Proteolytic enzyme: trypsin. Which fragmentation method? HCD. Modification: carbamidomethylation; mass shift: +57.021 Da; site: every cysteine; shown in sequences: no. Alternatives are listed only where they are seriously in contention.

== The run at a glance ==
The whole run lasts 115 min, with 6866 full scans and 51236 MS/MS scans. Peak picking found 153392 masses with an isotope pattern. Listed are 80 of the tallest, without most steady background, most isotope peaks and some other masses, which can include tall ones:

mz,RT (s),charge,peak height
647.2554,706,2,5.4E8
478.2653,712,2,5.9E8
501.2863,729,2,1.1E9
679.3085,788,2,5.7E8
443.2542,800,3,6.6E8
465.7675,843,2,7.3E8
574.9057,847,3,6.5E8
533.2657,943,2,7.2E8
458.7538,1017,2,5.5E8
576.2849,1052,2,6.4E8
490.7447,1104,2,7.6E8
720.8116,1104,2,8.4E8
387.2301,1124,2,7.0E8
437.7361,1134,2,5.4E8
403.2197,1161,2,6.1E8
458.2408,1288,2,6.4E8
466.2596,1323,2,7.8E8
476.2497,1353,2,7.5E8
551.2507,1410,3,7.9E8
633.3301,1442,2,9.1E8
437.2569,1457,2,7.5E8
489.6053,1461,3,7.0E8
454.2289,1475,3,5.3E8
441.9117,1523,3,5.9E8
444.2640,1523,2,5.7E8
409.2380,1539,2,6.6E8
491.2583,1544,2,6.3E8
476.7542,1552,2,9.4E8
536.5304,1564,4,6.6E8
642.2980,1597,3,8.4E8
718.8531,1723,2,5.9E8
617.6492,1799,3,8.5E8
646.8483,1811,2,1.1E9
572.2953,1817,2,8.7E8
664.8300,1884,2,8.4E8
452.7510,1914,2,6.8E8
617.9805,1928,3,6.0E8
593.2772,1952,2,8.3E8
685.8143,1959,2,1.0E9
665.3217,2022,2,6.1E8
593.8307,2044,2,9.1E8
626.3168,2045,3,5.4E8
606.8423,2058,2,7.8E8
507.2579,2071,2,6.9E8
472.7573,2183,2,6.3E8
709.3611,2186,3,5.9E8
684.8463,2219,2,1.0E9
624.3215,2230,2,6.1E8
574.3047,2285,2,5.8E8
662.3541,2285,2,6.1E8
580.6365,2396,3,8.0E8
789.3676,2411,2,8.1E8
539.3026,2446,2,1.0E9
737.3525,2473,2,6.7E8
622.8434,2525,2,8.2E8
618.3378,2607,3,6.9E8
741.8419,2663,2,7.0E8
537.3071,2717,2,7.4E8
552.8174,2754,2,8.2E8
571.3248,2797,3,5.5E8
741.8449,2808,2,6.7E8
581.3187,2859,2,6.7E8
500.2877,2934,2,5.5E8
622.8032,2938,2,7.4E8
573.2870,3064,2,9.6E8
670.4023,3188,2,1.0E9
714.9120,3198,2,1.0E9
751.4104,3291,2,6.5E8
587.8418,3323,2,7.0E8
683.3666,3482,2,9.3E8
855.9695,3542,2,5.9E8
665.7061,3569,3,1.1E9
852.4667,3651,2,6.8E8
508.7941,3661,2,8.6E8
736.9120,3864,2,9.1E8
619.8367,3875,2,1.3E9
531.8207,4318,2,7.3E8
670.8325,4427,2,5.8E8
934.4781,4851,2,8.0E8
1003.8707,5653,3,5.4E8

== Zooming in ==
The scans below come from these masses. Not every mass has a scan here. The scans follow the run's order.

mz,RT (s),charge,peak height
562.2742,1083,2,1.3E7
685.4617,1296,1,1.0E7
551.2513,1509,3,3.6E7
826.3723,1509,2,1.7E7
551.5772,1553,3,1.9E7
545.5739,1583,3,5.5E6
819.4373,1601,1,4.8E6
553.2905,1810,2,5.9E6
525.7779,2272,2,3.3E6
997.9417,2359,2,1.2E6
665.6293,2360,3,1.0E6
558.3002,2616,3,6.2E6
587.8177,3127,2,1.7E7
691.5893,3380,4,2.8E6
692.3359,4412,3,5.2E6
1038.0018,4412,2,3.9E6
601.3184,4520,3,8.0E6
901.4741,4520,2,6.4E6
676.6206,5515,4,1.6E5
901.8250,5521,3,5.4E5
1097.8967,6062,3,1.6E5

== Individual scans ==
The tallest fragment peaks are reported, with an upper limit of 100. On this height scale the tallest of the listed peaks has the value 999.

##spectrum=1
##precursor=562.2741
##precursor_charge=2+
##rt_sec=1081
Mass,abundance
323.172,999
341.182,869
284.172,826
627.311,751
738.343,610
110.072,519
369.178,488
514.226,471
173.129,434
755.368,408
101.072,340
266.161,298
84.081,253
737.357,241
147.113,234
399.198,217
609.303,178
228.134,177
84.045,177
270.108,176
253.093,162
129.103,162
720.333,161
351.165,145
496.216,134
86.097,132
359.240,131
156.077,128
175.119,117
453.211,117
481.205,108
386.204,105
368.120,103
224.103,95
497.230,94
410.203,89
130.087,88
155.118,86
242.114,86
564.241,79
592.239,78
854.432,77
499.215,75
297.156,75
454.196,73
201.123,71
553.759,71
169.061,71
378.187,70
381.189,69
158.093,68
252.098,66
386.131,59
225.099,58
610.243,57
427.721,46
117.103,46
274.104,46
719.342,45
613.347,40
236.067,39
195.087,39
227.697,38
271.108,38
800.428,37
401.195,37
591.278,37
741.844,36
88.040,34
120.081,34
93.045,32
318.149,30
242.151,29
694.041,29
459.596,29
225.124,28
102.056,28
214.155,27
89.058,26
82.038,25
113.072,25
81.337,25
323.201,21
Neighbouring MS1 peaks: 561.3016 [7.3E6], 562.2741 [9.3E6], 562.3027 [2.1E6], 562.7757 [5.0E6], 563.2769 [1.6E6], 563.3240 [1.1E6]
Top candidate: [Gln->pyro-Glu]-QGTVQLDDHK
Reliability: near certain, 99%
Alternative assignments: none close
Annotation: [(147.113, "y1"), (284.172, "y2"), (399.198, "y3"), (514.226, "y4"), (627.311, "y5"), (755.368, "y6"), (378.187, "y6^2"), (854.432, "y7"), (427.721, "y7^2"), (169.061, "b2"), (270.108, "b3"), (369.178, "b4"), (497.230, "b5"), (129.103, "y1-H2O"), (130.087, "y1-NH3"), (266.161, "y2-H2O"), (381.189, "y3-H2O"), (496.216, "y4-H2O"), (609.303, "y5-H2O"), (737.357, "y6-H2O"), (738.343, "y6-NH3"), (252.098, "b3-H2O"), (351.165, "b4-H2O"), (84.045, "a1"), (242.114, "a3"), (341.182, "a4"), (553.759, "prec-NH3^2"), (173.129, "internal TV-CO"), (201.123, "internal TV"), (214.155, "internal QL-CO"), (225.099, "internal DH-CO"), (228.134, "internal VQ"), (242.151, "internal QL"), (253.093, "internal DH"), (368.120, "internal DDH"), (386.204, "internal GTVQ"), (481.205, "internal LDDH"), (84.081, "immonium K-NH3"), (86.097, "immonium L/I"), (88.040, "immonium D"), (101.072, "immonium Q"), (110.072, "immonium H")]

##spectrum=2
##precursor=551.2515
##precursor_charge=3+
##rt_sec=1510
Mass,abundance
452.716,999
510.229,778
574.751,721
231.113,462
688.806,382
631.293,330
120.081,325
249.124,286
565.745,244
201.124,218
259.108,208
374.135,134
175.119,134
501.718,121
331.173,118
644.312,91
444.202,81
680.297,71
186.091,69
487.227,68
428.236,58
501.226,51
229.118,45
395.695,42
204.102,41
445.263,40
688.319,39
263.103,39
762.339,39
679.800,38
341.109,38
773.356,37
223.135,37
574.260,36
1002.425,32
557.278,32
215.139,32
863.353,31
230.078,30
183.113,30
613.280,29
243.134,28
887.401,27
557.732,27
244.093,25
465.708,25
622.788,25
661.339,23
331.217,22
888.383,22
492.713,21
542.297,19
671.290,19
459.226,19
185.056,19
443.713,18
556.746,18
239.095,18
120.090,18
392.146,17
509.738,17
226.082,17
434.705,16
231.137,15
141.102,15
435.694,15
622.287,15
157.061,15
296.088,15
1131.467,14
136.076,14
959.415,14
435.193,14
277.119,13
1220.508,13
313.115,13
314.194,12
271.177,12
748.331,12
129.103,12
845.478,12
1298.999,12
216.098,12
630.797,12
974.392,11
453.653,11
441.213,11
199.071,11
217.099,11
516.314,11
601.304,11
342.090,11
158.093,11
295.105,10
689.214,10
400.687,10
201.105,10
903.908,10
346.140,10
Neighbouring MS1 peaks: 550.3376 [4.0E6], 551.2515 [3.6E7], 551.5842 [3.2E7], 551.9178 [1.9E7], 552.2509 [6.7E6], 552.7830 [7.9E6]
Top candidate: EFDLENNESENRR
Reliability: near certain, 99%
Alternative assignments: none close
Annotation: [(175.119, "y1"), (331.217, "y2"), (445.263, "y3"), (223.135, "y3^2"), (661.339, "y5"), (331.173, "y5^2"), (395.695, "y6^2"), (452.716, "y7^2"), (509.738, "y8^2"), (574.260, "y9^2"), (630.797, "y10^2"), (688.319, "y11^2"), (277.119, "b2"), (392.146, "b3"), (158.093, "y1-NH3"), (314.194, "y2-NH3"), (428.236, "y3-NH3"), (557.278, "y4-NH3"), (644.312, "y5-NH3"), (773.356, "y6-NH3"), (887.401, "y7-NH3"), (443.713, "y7-H2O^2"), (444.202, "y7-NH3^2"), (501.226, "y8-NH3^2"), (565.745, "y9-NH3^2"), (622.287, "y10-NH3^2"), (679.800, "y11-NH3^2"), (259.108, "b2-H2O"), (374.135, "b3-H2O"), (249.124, "a2"), (201.124, "internal DL-CO"), (215.139, "internal LE-CO"), (216.098, "internal EN-CO"), (226.082, "internal EN-H2O"), (229.118, "internal DL"), (243.134, "internal LE"), (244.093, "internal EN"), (263.103, "internal FD"), (487.227, "internal SENR"), (120.081, "immonium F")]

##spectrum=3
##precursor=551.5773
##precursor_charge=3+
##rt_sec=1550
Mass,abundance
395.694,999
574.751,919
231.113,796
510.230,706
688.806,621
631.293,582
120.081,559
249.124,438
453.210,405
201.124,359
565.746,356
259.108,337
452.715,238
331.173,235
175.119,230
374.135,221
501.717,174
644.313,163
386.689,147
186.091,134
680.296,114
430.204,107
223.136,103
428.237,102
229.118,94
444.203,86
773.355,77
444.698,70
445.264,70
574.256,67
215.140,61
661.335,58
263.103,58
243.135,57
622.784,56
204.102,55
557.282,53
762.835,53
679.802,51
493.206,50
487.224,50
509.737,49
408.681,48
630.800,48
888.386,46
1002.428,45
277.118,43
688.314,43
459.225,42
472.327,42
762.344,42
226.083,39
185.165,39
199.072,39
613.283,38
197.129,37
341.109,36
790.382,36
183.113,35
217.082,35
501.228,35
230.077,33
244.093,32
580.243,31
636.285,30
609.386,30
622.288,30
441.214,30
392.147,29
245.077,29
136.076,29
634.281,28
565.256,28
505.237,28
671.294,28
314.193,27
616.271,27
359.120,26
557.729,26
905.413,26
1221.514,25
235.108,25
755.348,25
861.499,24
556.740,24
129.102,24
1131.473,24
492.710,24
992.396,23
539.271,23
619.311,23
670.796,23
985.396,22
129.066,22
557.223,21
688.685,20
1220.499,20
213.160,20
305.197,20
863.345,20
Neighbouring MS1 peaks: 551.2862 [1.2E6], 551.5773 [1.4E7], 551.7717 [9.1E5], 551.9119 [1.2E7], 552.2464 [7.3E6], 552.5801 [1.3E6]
Against scan 2, this peptide measures about 0.98 Da heavier. Recurring here: scan 2's b2, b3, y1, y3, y3^2, y5, y5^2 and y6^2. Moved by the same mass, divided by the ion's charge: that scan's y7^2 to 453.210, y8^2 to 510.230, y9^2 to 574.751, y10^2 to 631.293, y11^2 to 688.806.
Top candidate: EFDLENN[Deamidated]ESENRR
Reliability: near certain, 98%
Alternative assignments: none close
Annotation: [(175.119, "y1"), (445.264, "y3"), (223.136, "y3^2"), (661.335, "y5"), (331.173, "y5^2"), (790.382, "y6"), (395.694, "y6^2"), (905.413, "y7"), (453.210, "y7^2"), (510.230, "y8^2"), (574.751, "y9^2"), (631.293, "y10^2"), (688.806, "y11^2"), (762.344, "y12^2"), (277.118, "b2"), (392.147, "b3"), (863.345, "b7"), (992.396, "b8"), (314.193, "y2-NH3"), (428.237, "y3-NH3"), (557.282, "y4-NH3"), (644.313, "y5-NH3"), (773.355, "y6-NH3"), (386.689, "y6-H2O^2"), (888.386, "y7-NH3"), (444.203, "y7-H2O^2"), (444.698, "y7-NH3^2"), (1002.428, "y8-NH3"), (501.228, "y8-H2O^2"), (501.717, "y8-NH3^2"), (1131.473, "y9-NH3"), (565.746, "y9-H2O^2"), (622.288, "y10-H2O^2"), (622.784, "y10-NH3^2"), (679.802, "y11-H2O^2"), (680.296, "y11-NH3^2"), (259.108, "b2-H2O"), (374.135, "b3-H2O"), (487.224, "b4-H2O"), (249.124, "a2"), (199.072, "internal ES-H2O"), (201.124, "internal DL-CO"), (215.140, "internal LE-CO"), (217.082, "internal ES"), (226.083, "internal EN-H2O"), (229.118, "internal DL"), (230.077, "internal NN[Deamidated]"), (235.108, "internal FD-CO"), (243.135, "internal LE"), (244.093, "internal EN"), (245.077, "internal N[Deamidated]E"), (263.103, "internal FD"), (341.109, "internal ENN[Deamidated]-H2O"), (359.120, "internal ENN[Deamidated]"), (120.081, "immonium F")]

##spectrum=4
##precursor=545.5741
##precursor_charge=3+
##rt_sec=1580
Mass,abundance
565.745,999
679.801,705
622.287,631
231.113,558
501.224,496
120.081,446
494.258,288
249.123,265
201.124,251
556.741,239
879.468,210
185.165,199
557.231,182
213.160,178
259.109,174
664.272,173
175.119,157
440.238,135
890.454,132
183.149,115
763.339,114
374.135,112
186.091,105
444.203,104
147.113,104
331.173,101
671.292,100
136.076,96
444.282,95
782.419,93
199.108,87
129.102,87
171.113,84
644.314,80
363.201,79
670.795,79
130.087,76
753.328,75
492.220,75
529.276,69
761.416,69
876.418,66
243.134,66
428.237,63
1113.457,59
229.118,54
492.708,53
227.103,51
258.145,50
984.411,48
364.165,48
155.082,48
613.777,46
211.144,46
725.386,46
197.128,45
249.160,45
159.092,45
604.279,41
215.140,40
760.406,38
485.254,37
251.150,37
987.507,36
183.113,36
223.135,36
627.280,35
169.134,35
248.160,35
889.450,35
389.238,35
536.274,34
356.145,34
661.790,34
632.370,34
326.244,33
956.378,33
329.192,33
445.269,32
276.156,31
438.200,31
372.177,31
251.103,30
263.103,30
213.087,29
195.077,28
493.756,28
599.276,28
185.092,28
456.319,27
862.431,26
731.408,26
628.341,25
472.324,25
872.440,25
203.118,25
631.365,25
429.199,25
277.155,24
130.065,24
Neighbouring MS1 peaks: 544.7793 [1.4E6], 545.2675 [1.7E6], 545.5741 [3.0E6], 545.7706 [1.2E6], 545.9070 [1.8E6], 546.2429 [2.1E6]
Against scan 2, the neutral mass is about 17.03 Da lighter. Shared peaks include that scan's y1, y3^2 and y5^2. Shifted by that mass, divided by the ion's charge: that scan's y7^2 to 444.203, y8^2 to 501.224, y9^2 to 565.745, y10^2 to 622.287, y11^2 to 679.801.
Top candidate: EFDLENN[Ammonia-loss]ESENRR
Reliability: likely, 65%
Alternative assignments: another sequence or form, long shot, 35%
Annotation: [(175.119, "y1"), (223.135, "y3^2"), (331.173, "y5^2"), (444.203, "y7^2"), (501.224, "y8^2"), (565.745, "y9^2"), (622.287, "y10^2"), (679.801, "y11^2"), (753.328, "y12^2"), (428.237, "y3-NH3"), (644.314, "y5-NH3"), (984.411, "y8-NH3"), (492.220, "y8-H2O^2"), (492.708, "y8-NH3^2"), (1113.457, "y9-NH3"), (556.741, "y9-H2O^2"), (557.231, "y9-NH3^2"), (613.777, "y10-NH3^2"), (670.795, "y11-H2O^2"), (671.292, "y11-NH3^2"), (259.109, "b2-H2O"), (374.135, "b3-H2O"), (249.123, "a2"), (201.124, "internal DL-CO"), (215.140, "internal LE-CO"), (229.118, "internal DL"), (243.134, "internal LE"), (263.103, "internal FD"), (120.081, "immonium F")]

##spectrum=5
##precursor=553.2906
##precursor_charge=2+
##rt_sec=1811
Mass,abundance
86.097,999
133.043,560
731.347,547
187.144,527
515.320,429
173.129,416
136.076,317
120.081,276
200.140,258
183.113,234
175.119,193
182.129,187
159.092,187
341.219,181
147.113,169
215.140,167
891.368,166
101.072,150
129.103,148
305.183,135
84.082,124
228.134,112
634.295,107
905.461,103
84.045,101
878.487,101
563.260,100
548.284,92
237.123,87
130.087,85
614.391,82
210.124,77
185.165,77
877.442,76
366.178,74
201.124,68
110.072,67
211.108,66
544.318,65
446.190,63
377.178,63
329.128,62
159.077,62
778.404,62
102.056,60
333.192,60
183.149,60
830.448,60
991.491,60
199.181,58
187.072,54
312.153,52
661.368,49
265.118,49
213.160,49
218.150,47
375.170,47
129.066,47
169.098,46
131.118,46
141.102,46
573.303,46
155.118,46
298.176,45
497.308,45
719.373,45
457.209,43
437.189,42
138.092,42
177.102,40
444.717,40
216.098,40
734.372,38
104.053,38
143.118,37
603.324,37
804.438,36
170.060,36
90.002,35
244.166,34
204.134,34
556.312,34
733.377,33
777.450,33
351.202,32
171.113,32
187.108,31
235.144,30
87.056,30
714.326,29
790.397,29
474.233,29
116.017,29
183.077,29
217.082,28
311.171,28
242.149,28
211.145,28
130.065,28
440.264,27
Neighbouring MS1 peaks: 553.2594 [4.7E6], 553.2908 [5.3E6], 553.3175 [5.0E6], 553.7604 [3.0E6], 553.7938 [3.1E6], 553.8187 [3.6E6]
Top candidate: TVWYTNPPK
Reliability: near certain, 99%
Alternative assignments: none close
Annotation: [(147.113, "y1"), (244.166, "y2"), (341.219, "y3"), (228.134, "y4^2"), (556.312, "y5"), (719.373, "y6"), (905.461, "y7"), (201.124, "b2"), (129.103, "y1-H2O"), (130.087, "y1-NH3"), (444.717, "y7-NH3^2"), (183.113, "b2-H2O"), (173.129, "a2"), (84.082, "immonium K-NH3"), (87.056, "immonium N"), (136.076, "immonium Y"), (159.092, "immonium W")]
Looks chimeric with: QVTYVPLSAK/2 at m/z 553.32, with y2 218.150, y3 305.183, y5 515.320, y6 614.391, y7 777.450

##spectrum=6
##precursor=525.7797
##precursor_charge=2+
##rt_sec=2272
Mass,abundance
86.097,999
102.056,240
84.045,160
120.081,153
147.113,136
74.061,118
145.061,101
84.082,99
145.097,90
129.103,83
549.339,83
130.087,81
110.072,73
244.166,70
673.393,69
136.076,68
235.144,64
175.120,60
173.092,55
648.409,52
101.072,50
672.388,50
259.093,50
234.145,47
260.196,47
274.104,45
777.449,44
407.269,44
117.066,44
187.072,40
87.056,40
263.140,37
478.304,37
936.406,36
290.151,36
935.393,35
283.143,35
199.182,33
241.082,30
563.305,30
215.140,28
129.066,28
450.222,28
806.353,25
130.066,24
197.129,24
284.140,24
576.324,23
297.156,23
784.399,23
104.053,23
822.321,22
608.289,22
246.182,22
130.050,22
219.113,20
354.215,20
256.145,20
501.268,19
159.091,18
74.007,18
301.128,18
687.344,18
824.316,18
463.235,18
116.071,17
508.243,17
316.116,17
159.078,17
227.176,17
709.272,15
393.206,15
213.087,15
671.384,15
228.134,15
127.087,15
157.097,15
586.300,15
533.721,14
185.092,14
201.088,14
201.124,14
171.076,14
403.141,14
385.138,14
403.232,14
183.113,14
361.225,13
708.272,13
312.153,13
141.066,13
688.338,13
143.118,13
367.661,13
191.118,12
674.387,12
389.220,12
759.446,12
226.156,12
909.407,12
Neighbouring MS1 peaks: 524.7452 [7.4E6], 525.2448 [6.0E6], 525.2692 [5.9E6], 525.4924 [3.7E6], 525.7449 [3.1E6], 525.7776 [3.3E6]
Top candidate: SGEEVAAFIK
Reliability: near certain, 99%
Alternative assignments: none close
Annotation: [(147.113, "y1"), (260.196, "y2"), (407.269, "y3"), (478.304, "y4"), (549.339, "y5"), (648.409, "y6"), (777.449, "y7"), (145.061, "b2"), (274.104, "b3"), (403.141, "b4"), (129.103, "y1-H2O"), (130.087, "y1-NH3"), (759.446, "y7-H2O"), (385.138, "b4-H2O"), (117.066, "a2"), (159.078, "internal GE-CO"), (187.072, "internal GE"), (191.118, "internal AF-CO"), (219.113, "internal AF"), (241.082, "internal EE-H2O"), (259.093, "internal EE"), (290.151, "internal AAF"), (316.116, "internal GEE"), (389.220, "internal VAAF"), (403.232, "internal AAFI"), (84.045, "immonium E-H2O"), (84.082, "immonium K-NH3"), (86.097, "immonium L/I"), (102.056, "immonium E"), (120.081, "immonium F")]

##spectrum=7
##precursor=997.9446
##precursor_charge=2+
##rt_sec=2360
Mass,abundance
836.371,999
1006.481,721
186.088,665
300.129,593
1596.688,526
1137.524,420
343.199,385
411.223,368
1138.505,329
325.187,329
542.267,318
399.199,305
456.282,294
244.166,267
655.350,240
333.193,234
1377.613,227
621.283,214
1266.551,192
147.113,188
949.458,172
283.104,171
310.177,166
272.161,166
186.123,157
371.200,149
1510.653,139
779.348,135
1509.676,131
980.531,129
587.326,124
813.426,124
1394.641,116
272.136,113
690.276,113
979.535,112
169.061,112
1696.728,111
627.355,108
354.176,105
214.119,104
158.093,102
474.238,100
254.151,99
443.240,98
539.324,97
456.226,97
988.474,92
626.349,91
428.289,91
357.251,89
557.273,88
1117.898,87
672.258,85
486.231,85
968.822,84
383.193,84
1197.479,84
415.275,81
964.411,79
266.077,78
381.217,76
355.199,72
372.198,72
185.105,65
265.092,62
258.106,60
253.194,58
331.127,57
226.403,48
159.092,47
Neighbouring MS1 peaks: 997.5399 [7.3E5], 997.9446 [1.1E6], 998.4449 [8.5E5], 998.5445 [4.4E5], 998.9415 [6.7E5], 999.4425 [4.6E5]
Top candidate: NANVSDQEMGIGGTCQWK
Reliability: near certain, 99%
Alternative assignments: none close
Annotation: [(147.113, "y1"), (333.193, "y2"), (621.283, "y4"), (779.348, "y6"), (836.371, "y7"), (949.458, "y8"), (1006.481, "y9"), (1137.524, "y10"), (1266.551, "y11"), (1596.688, "y14"), (186.088, "b2"), (300.129, "b3"), (399.199, "b4"), (486.231, "b5"), (443.240, "y3-H2O"), (988.474, "y9-H2O"), (1377.613, "y12-NH3"), (169.061, "b2-NH3"), (283.104, "b3-NH3"), (158.093, "a2"), (272.136, "a3"), (186.123, "internal NV-CO"), (214.119, "internal NV"), (331.127, "internal SDQ"), (159.092, "immonium W")]

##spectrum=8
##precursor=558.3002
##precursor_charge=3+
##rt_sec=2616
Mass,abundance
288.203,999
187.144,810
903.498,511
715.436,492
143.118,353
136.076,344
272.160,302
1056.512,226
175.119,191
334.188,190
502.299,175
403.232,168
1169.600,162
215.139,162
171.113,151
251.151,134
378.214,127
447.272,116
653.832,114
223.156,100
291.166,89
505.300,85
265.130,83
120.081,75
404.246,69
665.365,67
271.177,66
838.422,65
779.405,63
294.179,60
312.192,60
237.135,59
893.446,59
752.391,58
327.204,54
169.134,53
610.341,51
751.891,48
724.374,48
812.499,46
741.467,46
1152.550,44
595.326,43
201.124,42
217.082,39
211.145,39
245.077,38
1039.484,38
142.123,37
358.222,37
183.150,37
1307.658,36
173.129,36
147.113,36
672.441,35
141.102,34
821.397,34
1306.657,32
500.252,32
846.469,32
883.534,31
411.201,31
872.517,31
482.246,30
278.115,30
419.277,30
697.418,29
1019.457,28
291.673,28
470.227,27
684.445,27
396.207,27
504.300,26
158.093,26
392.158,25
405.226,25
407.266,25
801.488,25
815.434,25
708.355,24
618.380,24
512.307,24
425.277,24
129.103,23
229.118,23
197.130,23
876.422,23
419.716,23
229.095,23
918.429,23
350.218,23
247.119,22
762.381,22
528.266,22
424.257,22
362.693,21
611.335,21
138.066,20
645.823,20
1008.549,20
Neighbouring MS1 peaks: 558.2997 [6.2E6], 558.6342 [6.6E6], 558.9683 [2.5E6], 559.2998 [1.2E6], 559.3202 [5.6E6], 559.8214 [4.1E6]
Top candidate: VAPVHLYNNYVDIR
Reliability: near certain, 99%
Alternative assignments: none close
Annotation: [(175.119, "y1"), (288.203, "y2"), (403.232, "y3"), (502.299, "y4"), (665.365, "y5"), (779.405, "y6"), (893.446, "y7"), (1056.512, "y8"), (1169.600, "y9"), (1306.657, "y10"), (653.832, "y10^2"), (751.891, "y12^2"), (171.113, "b2"), (158.093, "y1-NH3"), (271.177, "y2-NH3"), (762.381, "y6-NH3"), (876.422, "y7-NH3"), (1039.484, "y8-NH3"), (143.118, "a2"), (334.188, "internal PVH"), (350.218, "internal VHL"), (392.158, "internal YNN"), (405.226, "internal APVH"), (447.272, "internal PVHL"), (724.374, "internal PVHLYN"), (136.076, "immonium Y"), (752.391, "y12^2+i"), (1307.658, "y10+i")]

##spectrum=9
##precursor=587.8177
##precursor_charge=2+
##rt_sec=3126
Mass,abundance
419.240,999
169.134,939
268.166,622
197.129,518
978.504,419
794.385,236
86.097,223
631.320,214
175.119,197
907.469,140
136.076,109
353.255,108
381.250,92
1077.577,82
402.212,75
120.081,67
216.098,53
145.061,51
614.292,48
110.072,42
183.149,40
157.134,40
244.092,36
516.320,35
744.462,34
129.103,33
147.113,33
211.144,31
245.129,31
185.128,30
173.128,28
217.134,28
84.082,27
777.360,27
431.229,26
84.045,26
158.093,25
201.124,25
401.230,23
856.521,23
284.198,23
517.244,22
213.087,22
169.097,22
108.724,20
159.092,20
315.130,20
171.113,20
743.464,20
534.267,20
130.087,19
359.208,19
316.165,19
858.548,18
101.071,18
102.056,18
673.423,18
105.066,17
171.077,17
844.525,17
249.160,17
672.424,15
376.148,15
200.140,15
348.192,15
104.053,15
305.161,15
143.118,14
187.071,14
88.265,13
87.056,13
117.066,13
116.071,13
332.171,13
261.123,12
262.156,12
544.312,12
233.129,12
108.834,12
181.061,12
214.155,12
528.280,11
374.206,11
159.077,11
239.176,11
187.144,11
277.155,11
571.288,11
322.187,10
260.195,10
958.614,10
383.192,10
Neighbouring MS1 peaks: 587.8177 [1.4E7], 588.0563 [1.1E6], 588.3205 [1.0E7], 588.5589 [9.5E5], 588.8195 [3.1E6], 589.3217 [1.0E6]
Top candidate: PVAIYPDPFR
Reliability: near certain, 99%
Alternative assignments: none close
Annotation: [(175.119, "y1"), (322.187, "y2"), (419.240, "y3"), (534.267, "y4"), (631.320, "y5"), (316.165, "y5^2"), (794.385, "y6"), (907.469, "y7"), (978.504, "y8"), (1077.577, "y9"), (197.129, "b2"), (268.166, "b3"), (381.250, "b4"), (544.312, "b5"), (158.093, "y1-NH3"), (305.161, "y2-NH3"), (401.230, "y3-H2O"), (402.212, "y3-NH3"), (517.244, "y4-NH3"), (614.292, "y5-NH3"), (777.360, "y6-NH3"), (169.134, "a2"), (353.255, "a4"), (516.320, "a5"), (143.118, "internal VA-CO"), (157.134, "internal AI-CO"), (171.113, "internal VA"), (185.128, "internal AI"), (213.087, "internal PD"), (217.134, "internal PF-CO"), (233.129, "internal YP-CO"), (245.129, "internal PF"), (249.160, "internal IY-CO"), (261.123, "internal YP"), (277.155, "internal IY"), (284.198, "internal VAI"), (348.192, "internal AIY"), (374.206, "internal IYP"), (376.148, "internal YPD"), (86.097, "immonium L/I"), (120.081, "immonium F"), (136.076, "immonium Y")]

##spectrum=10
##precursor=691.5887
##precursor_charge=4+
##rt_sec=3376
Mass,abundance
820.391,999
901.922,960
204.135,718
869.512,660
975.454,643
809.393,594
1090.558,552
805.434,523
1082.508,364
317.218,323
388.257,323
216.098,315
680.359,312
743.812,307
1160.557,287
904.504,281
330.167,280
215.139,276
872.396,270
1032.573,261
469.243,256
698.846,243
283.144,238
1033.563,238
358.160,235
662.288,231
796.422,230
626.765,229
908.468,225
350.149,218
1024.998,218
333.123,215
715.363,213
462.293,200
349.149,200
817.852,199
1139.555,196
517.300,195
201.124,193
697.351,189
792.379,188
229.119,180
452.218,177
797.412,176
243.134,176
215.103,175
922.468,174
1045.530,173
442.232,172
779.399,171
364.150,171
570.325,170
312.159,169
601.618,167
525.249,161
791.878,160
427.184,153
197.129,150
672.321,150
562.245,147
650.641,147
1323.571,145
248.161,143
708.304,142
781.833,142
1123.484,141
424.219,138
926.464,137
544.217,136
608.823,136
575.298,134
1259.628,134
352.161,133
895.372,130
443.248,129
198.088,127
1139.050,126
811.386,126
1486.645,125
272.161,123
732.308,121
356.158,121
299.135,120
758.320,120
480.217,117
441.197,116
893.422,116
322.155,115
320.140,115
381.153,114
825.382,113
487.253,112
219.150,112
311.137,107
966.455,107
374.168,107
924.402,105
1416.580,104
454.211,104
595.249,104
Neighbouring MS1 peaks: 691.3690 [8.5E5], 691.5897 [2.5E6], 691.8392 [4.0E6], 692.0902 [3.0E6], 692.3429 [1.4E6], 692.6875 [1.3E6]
Top candidate: LGTNTLDVFYGGEHVDHVEYEAIGK
Reliability: near certain, 99%
Alternative assignments: none close
Annotation: [(204.135, "y2"), (317.218, "y3"), (388.257, "y4"), (517.300, "y5"), (680.359, "y6"), (908.468, "y8"), (1045.530, "y9"), (1160.557, "y10"), (1259.628, "y11"), (698.846, "y12^2"), (791.878, "y14^2"), (820.391, "y15^2"), (901.922, "y16^2"), (601.618, "y16^3"), (975.454, "y17^2"), (650.641, "y17^3"), (1024.998, "y18^2"), (1082.508, "y19^2"), (1139.050, "y20^2"), (272.161, "b3"), (487.253, "b5"), (715.363, "b7"), (792.379, "y7-NH3"), (811.386, "y15-H2O^2"), (966.455, "y17-H2O^2"), (469.243, "b5-H2O"), (697.351, "b7-H2O"), (796.422, "b8-H2O"), (797.412, "b8-NH3"), (197.129, "internal TL-H2O"), (198.088, "internal TN-H2O"), (201.124, "internal LD-CO"), (215.103, "internal DV"), (215.139, "internal TL"), (216.098, "internal TN"), (229.119, "internal LD"), (283.144, "internal FY-CO"), (311.137, "internal FY"), (330.167, "internal TLD"), (352.161, "internal HVD"), (364.150, "internal YEA"), (374.168, "internal GTNT"), (381.153, "internal GGEH"), (1139.555, "y20^2+i")]
Looks chimeric with: IEDITANDLGEVDEVTITK/3 at m/z 692.35, with b2 243.134, y2 248.161, b3 358.160, y4 462.293, y7 805.434, b8 872.396, y8 904.504, y10 1090.558

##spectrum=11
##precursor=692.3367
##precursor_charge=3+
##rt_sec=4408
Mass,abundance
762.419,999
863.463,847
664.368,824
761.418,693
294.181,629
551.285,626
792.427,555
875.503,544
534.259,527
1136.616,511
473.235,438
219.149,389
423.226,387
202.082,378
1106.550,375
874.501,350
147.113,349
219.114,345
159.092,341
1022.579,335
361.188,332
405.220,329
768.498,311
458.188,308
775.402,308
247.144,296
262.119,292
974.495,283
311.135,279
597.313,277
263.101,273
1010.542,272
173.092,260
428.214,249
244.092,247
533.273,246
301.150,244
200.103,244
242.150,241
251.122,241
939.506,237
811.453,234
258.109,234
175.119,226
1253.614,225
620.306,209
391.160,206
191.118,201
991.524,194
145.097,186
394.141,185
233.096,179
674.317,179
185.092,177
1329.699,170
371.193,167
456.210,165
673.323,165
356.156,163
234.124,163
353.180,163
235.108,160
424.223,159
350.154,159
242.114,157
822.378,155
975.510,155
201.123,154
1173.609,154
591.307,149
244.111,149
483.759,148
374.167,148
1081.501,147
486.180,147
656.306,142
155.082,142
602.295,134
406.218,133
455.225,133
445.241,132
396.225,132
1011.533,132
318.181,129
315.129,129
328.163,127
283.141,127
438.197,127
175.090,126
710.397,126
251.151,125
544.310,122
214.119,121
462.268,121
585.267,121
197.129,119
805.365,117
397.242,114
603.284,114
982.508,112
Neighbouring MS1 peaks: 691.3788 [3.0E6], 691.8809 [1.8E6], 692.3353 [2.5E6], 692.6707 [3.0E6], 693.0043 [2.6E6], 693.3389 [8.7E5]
Top candidate: ATSNVFAMFDQAQIQEFK
Reliability: near certain, 99%
Alternative assignments: none close
Annotation: [(147.113, "y1"), (294.181, "y2"), (423.226, "y3"), (551.285, "y4"), (664.368, "y5"), (792.427, "y6"), (863.463, "y7"), (991.524, "y8"), (1106.550, "y9"), (1253.614, "y10"), (173.092, "b2"), (374.167, "b4"), (473.235, "b5"), (620.306, "b6"), (822.378, "b8"), (533.273, "y4-H2O"), (534.259, "y4-NH3"), (775.402, "y6-NH3"), (974.495, "y8-NH3"), (155.082, "b2-H2O"), (242.114, "b3-H2O"), (356.156, "b4-H2O"), (455.225, "b5-H2O"), (456.210, "b5-NH3"), (602.295, "b6-H2O"), (603.284, "b6-NH3"), (674.317, "b7-NH3"), (145.097, "a2"), (445.241, "a5"), (283.141, "internal SNV-H2O"), (301.150, "internal SNV"), (315.129, "internal DQA"), (318.181, "internal VFA"), (328.163, "internal QAQ"), (350.154, "internal FAM"), (353.180, "internal IQE-H2O"), (371.193, "internal IQE"), (391.160, "internal FDQ"), (394.141, "internal MFD")]
Looks chimeric with: VFNFLGLEVSTR/2 at m/z 691.38, with y1 175.119, b2 247.144, b3 361.188, y4 462.268, y5 591.307, y7 761.418, y8 874.501

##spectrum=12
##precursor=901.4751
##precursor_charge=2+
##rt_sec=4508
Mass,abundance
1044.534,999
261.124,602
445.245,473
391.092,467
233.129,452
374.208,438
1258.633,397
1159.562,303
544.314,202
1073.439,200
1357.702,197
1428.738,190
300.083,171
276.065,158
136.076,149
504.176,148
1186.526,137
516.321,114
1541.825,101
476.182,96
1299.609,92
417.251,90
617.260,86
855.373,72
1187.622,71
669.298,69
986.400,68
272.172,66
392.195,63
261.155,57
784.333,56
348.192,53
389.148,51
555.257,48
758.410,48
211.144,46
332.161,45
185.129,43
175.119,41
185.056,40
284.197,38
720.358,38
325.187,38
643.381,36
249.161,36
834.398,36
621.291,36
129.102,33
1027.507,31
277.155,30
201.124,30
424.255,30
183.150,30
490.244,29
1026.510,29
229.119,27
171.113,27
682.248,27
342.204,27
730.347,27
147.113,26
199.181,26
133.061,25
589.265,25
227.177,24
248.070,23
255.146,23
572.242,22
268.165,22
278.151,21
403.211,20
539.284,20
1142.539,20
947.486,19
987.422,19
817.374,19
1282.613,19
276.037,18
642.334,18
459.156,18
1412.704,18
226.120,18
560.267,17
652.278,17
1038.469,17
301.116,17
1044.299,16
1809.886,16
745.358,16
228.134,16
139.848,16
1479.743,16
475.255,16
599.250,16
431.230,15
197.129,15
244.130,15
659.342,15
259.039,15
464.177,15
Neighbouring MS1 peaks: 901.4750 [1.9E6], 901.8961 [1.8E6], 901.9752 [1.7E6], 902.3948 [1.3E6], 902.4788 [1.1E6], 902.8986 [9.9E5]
Top candidate: PYLAVVDPLNVMSMPR
Reliability: near certain, 99%
Alternative assignments: none close
Annotation: [(175.119, "y1"), (272.172, "y2"), (403.211, "y3"), (490.244, "y4"), (621.291, "y5"), (720.358, "y6"), (834.398, "y7"), (947.486, "y8"), (1044.534, "y9"), (1159.562, "y10"), (1258.633, "y11"), (1357.702, "y12"), (1428.738, "y13"), (1541.825, "y14"), (261.124, "b2"), (374.208, "b3"), (445.245, "b4"), (544.314, "b5"), (643.381, "b6"), (758.410, "b7"), (255.146, "y2-NH3"), (817.374, "y7-NH3"), (1027.507, "y9-NH3"), (1142.539, "y10-NH3"), (233.129, "a2"), (417.251, "a4"), (516.321, "a5"), (171.113, "internal AV"), (183.150, "internal PL-CO"), (185.129, "internal LA"), (211.144, "internal PL"), (228.134, "internal LN"), (249.161, "internal YL-CO"), (277.155, "internal YL"), (284.197, "internal LAV"), (325.187, "internal PLN"), (348.192, "internal YLA"), (424.255, "internal PLNV"), (136.076, "immonium Y")]

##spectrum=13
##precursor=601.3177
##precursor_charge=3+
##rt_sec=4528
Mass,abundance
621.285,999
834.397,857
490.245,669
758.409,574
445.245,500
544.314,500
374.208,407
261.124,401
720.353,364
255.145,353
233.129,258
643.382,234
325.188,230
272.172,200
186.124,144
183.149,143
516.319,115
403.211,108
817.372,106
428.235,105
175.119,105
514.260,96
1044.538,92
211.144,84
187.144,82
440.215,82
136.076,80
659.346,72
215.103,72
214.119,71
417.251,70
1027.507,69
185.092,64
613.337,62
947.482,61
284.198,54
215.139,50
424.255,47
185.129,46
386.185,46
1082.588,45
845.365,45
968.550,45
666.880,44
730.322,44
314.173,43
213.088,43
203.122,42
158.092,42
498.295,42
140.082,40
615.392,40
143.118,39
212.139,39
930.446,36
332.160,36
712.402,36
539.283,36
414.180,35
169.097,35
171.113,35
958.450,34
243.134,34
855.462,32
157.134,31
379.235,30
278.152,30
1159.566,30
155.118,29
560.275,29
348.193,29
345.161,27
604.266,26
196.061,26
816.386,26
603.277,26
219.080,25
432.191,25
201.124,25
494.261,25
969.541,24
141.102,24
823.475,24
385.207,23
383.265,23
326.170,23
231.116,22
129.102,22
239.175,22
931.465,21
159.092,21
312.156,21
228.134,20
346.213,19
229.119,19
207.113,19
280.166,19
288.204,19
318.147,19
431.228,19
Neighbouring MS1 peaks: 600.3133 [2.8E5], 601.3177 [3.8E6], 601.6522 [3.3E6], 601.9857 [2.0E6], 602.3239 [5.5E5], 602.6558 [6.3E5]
Same neutral mass as scan 12, at another charge and at about the same time. The peaks in common include that scan's y3, y4, y5, y6, y7, y8, y9 and y10.
Top candidate: PYLAVVDPLNVMSMPR
Reliability: near certain, 99%
Alternative assignments: none close
Annotation: [(175.119, "y1"), (272.172, "y2"), (403.211, "y3"), (490.245, "y4"), (621.285, "y5"), (720.353, "y6"), (834.397, "y7"), (947.482, "y8"), (1044.538, "y9"), (1159.566, "y10"), (261.124, "b2"), (374.208, "b3"), (445.245, "b4"), (544.314, "b5"), (643.382, "b6"), (758.409, "b7"), (855.462, "b8"), (968.550, "b9"), (1082.588, "b10"), (158.092, "y1-NH3"), (255.145, "y2-NH3"), (386.185, "y3-NH3"), (603.277, "y5-H2O"), (816.386, "y7-H2O"), (817.372, "y7-NH3"), (930.446, "y8-NH3"), (1027.507, "y9-NH3"), (514.260, "y9-NH3^2"), (233.129, "a2"), (346.213, "a3"), (417.251, "a4"), (516.319, "a5"), (615.392, "a6"), (143.118, "internal AV-CO"), (157.134, "internal LA-CO"), (171.113, "internal AV"), (183.149, "internal PL-CO"), (185.092, "internal DP-CO"), (185.129, "internal LA"), (186.124, "internal NV-CO"), (203.122, "internal VM-CO"), (211.144, "internal PL"), (213.088, "internal DP"), (214.119, "internal NV"), (215.103, "internal VD"), (219.080, "internal MS"), (228.134, "internal LN"), (231.116, "internal VM"), (284.198, "internal LAV"), (312.156, "internal VDP"), (314.173, "internal VVD"), (318.147, "internal VMS"), (325.188, "internal PLN"), (326.170, "internal DPL"), (345.161, "internal NVM"), (348.193, "internal YLA"), (383.265, "internal LAVV"), (385.207, "internal AVVD"), (424.255, "internal PLNV"), (432.191, "internal NVMS"), (440.215, "internal DPLN"), (136.076, "immonium Y")]

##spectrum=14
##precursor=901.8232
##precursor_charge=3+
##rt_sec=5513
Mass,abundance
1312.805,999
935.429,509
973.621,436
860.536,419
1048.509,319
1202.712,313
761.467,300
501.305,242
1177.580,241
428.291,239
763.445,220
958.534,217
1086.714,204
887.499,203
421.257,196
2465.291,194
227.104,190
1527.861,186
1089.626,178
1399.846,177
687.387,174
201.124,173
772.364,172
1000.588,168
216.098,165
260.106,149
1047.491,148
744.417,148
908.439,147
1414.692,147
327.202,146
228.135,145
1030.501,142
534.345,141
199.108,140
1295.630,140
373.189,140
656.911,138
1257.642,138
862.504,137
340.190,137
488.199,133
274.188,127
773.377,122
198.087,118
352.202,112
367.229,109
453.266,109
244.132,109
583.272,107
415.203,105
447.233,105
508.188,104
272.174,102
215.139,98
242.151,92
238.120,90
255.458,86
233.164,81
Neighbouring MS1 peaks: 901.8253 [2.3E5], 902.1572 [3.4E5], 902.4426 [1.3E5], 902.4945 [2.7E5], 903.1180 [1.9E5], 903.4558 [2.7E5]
Top candidate: LTHFSADYLQQSPELLVNLLFVR
Reliability: near certain, 99%
Alternative assignments: none close
Annotation: [(274.188, "y2"), (421.257, "y3"), (534.345, "y4"), (761.467, "y6"), (860.536, "y7"), (973.621, "y8"), (1086.714, "y9"), (1312.805, "y11"), (656.911, "y11^2"), (1399.846, "y12"), (215.139, "b2"), (352.202, "b3"), (772.364, "b7"), (935.429, "b8"), (1048.509, "b9"), (1030.501, "b9-H2O"), (198.087, "internal QS-H2O"), (199.108, "internal PE-CO"), (216.098, "internal QS"), (227.104, "internal PE"), (228.135, "internal NL"), (242.151, "internal LQ"), (327.202, "internal LVN"), (340.190, "internal PEL")]

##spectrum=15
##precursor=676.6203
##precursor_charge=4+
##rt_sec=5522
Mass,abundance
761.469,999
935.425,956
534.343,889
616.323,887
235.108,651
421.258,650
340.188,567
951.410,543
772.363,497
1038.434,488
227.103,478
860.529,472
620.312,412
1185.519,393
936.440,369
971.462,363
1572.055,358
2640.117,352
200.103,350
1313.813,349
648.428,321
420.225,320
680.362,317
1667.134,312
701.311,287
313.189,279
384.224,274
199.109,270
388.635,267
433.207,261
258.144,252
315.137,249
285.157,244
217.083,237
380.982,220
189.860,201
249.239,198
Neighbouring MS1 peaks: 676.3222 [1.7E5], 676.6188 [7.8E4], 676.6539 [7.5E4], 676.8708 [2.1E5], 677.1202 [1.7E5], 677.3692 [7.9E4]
Same neutral mass as scan 14, in a different charge state and at about the same time. Shared peaks include scan 14's b7, b8, y3, y4, y6 and y7.
Top candidate: LTHFSADYLQQSPELLVNLLFVR
Reliability: very likely, 90%
Alternative assignments: none close
Annotation: [(421.258, "y3"), (534.343, "y4"), (761.469, "y6"), (860.529, "y7"), (772.363, "b7"), (935.425, "b8"), (340.188, "internal PEL")]

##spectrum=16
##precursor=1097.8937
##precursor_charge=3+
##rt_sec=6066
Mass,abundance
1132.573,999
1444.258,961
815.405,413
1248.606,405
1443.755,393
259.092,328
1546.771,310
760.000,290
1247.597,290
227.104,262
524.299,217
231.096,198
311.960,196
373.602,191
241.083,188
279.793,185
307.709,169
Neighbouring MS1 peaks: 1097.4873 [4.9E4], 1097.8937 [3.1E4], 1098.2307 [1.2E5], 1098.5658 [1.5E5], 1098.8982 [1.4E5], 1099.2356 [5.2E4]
Top candidate: EEFPEATIIRPSVIYGELDGFIQYYVSR
Reliability: toss-up, 60%
Alternative assignments: another sequence or form, toss-up, 40%
Annotation: [(815.405, "y6"), (1132.573, "y9"), (1247.597, "y10"), (1546.771, "y13"), (1443.755, "y25^2"), (259.092, "b2"), (241.083, "b2-H2O"), (231.096, "a2"), (227.104, "internal PE"), (1248.606, "y10+i"), (1444.258, "y25^2+i")]

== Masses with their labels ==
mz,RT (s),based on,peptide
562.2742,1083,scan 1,[Gln->pyro-Glu]-QGTVQLDDHK
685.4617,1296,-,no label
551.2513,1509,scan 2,EFDLENNESENRR
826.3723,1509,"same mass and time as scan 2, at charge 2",EFDLENNESENRR
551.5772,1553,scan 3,EFDLENN[Deamidated]ESENRR
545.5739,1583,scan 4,EFDLENN[Ammonia-loss]ESENRR (uncertain)
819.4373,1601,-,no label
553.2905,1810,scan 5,TVWYTNPPK
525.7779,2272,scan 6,SGEEVAAFIK
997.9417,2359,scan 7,NANVSDQEMGIGGTCQWK
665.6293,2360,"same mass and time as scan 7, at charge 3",NANVSDQEMGIGGTCQWK
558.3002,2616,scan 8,VAPVHLYNNYVDIR
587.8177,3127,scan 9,PVAIYPDPFR
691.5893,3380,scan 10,LGTNTLDVFYGGEHVDHVEYEAIGK
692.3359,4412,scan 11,ATSNVFAMFDQAQIQEFK
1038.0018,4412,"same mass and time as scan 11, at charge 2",ATSNVFAMFDQAQIQEFK
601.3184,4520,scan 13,PYLAVVDPLNVMSMPR
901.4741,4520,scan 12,PYLAVVDPLNVMSMPR
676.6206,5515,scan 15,LTHFSADYLQQSPELLVNLLFVR
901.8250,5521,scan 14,LTHFSADYLQQSPELLVNLLFVR
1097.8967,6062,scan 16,EEFPEATIIRPSVIYGELDGFIQYYVSR (uncertain)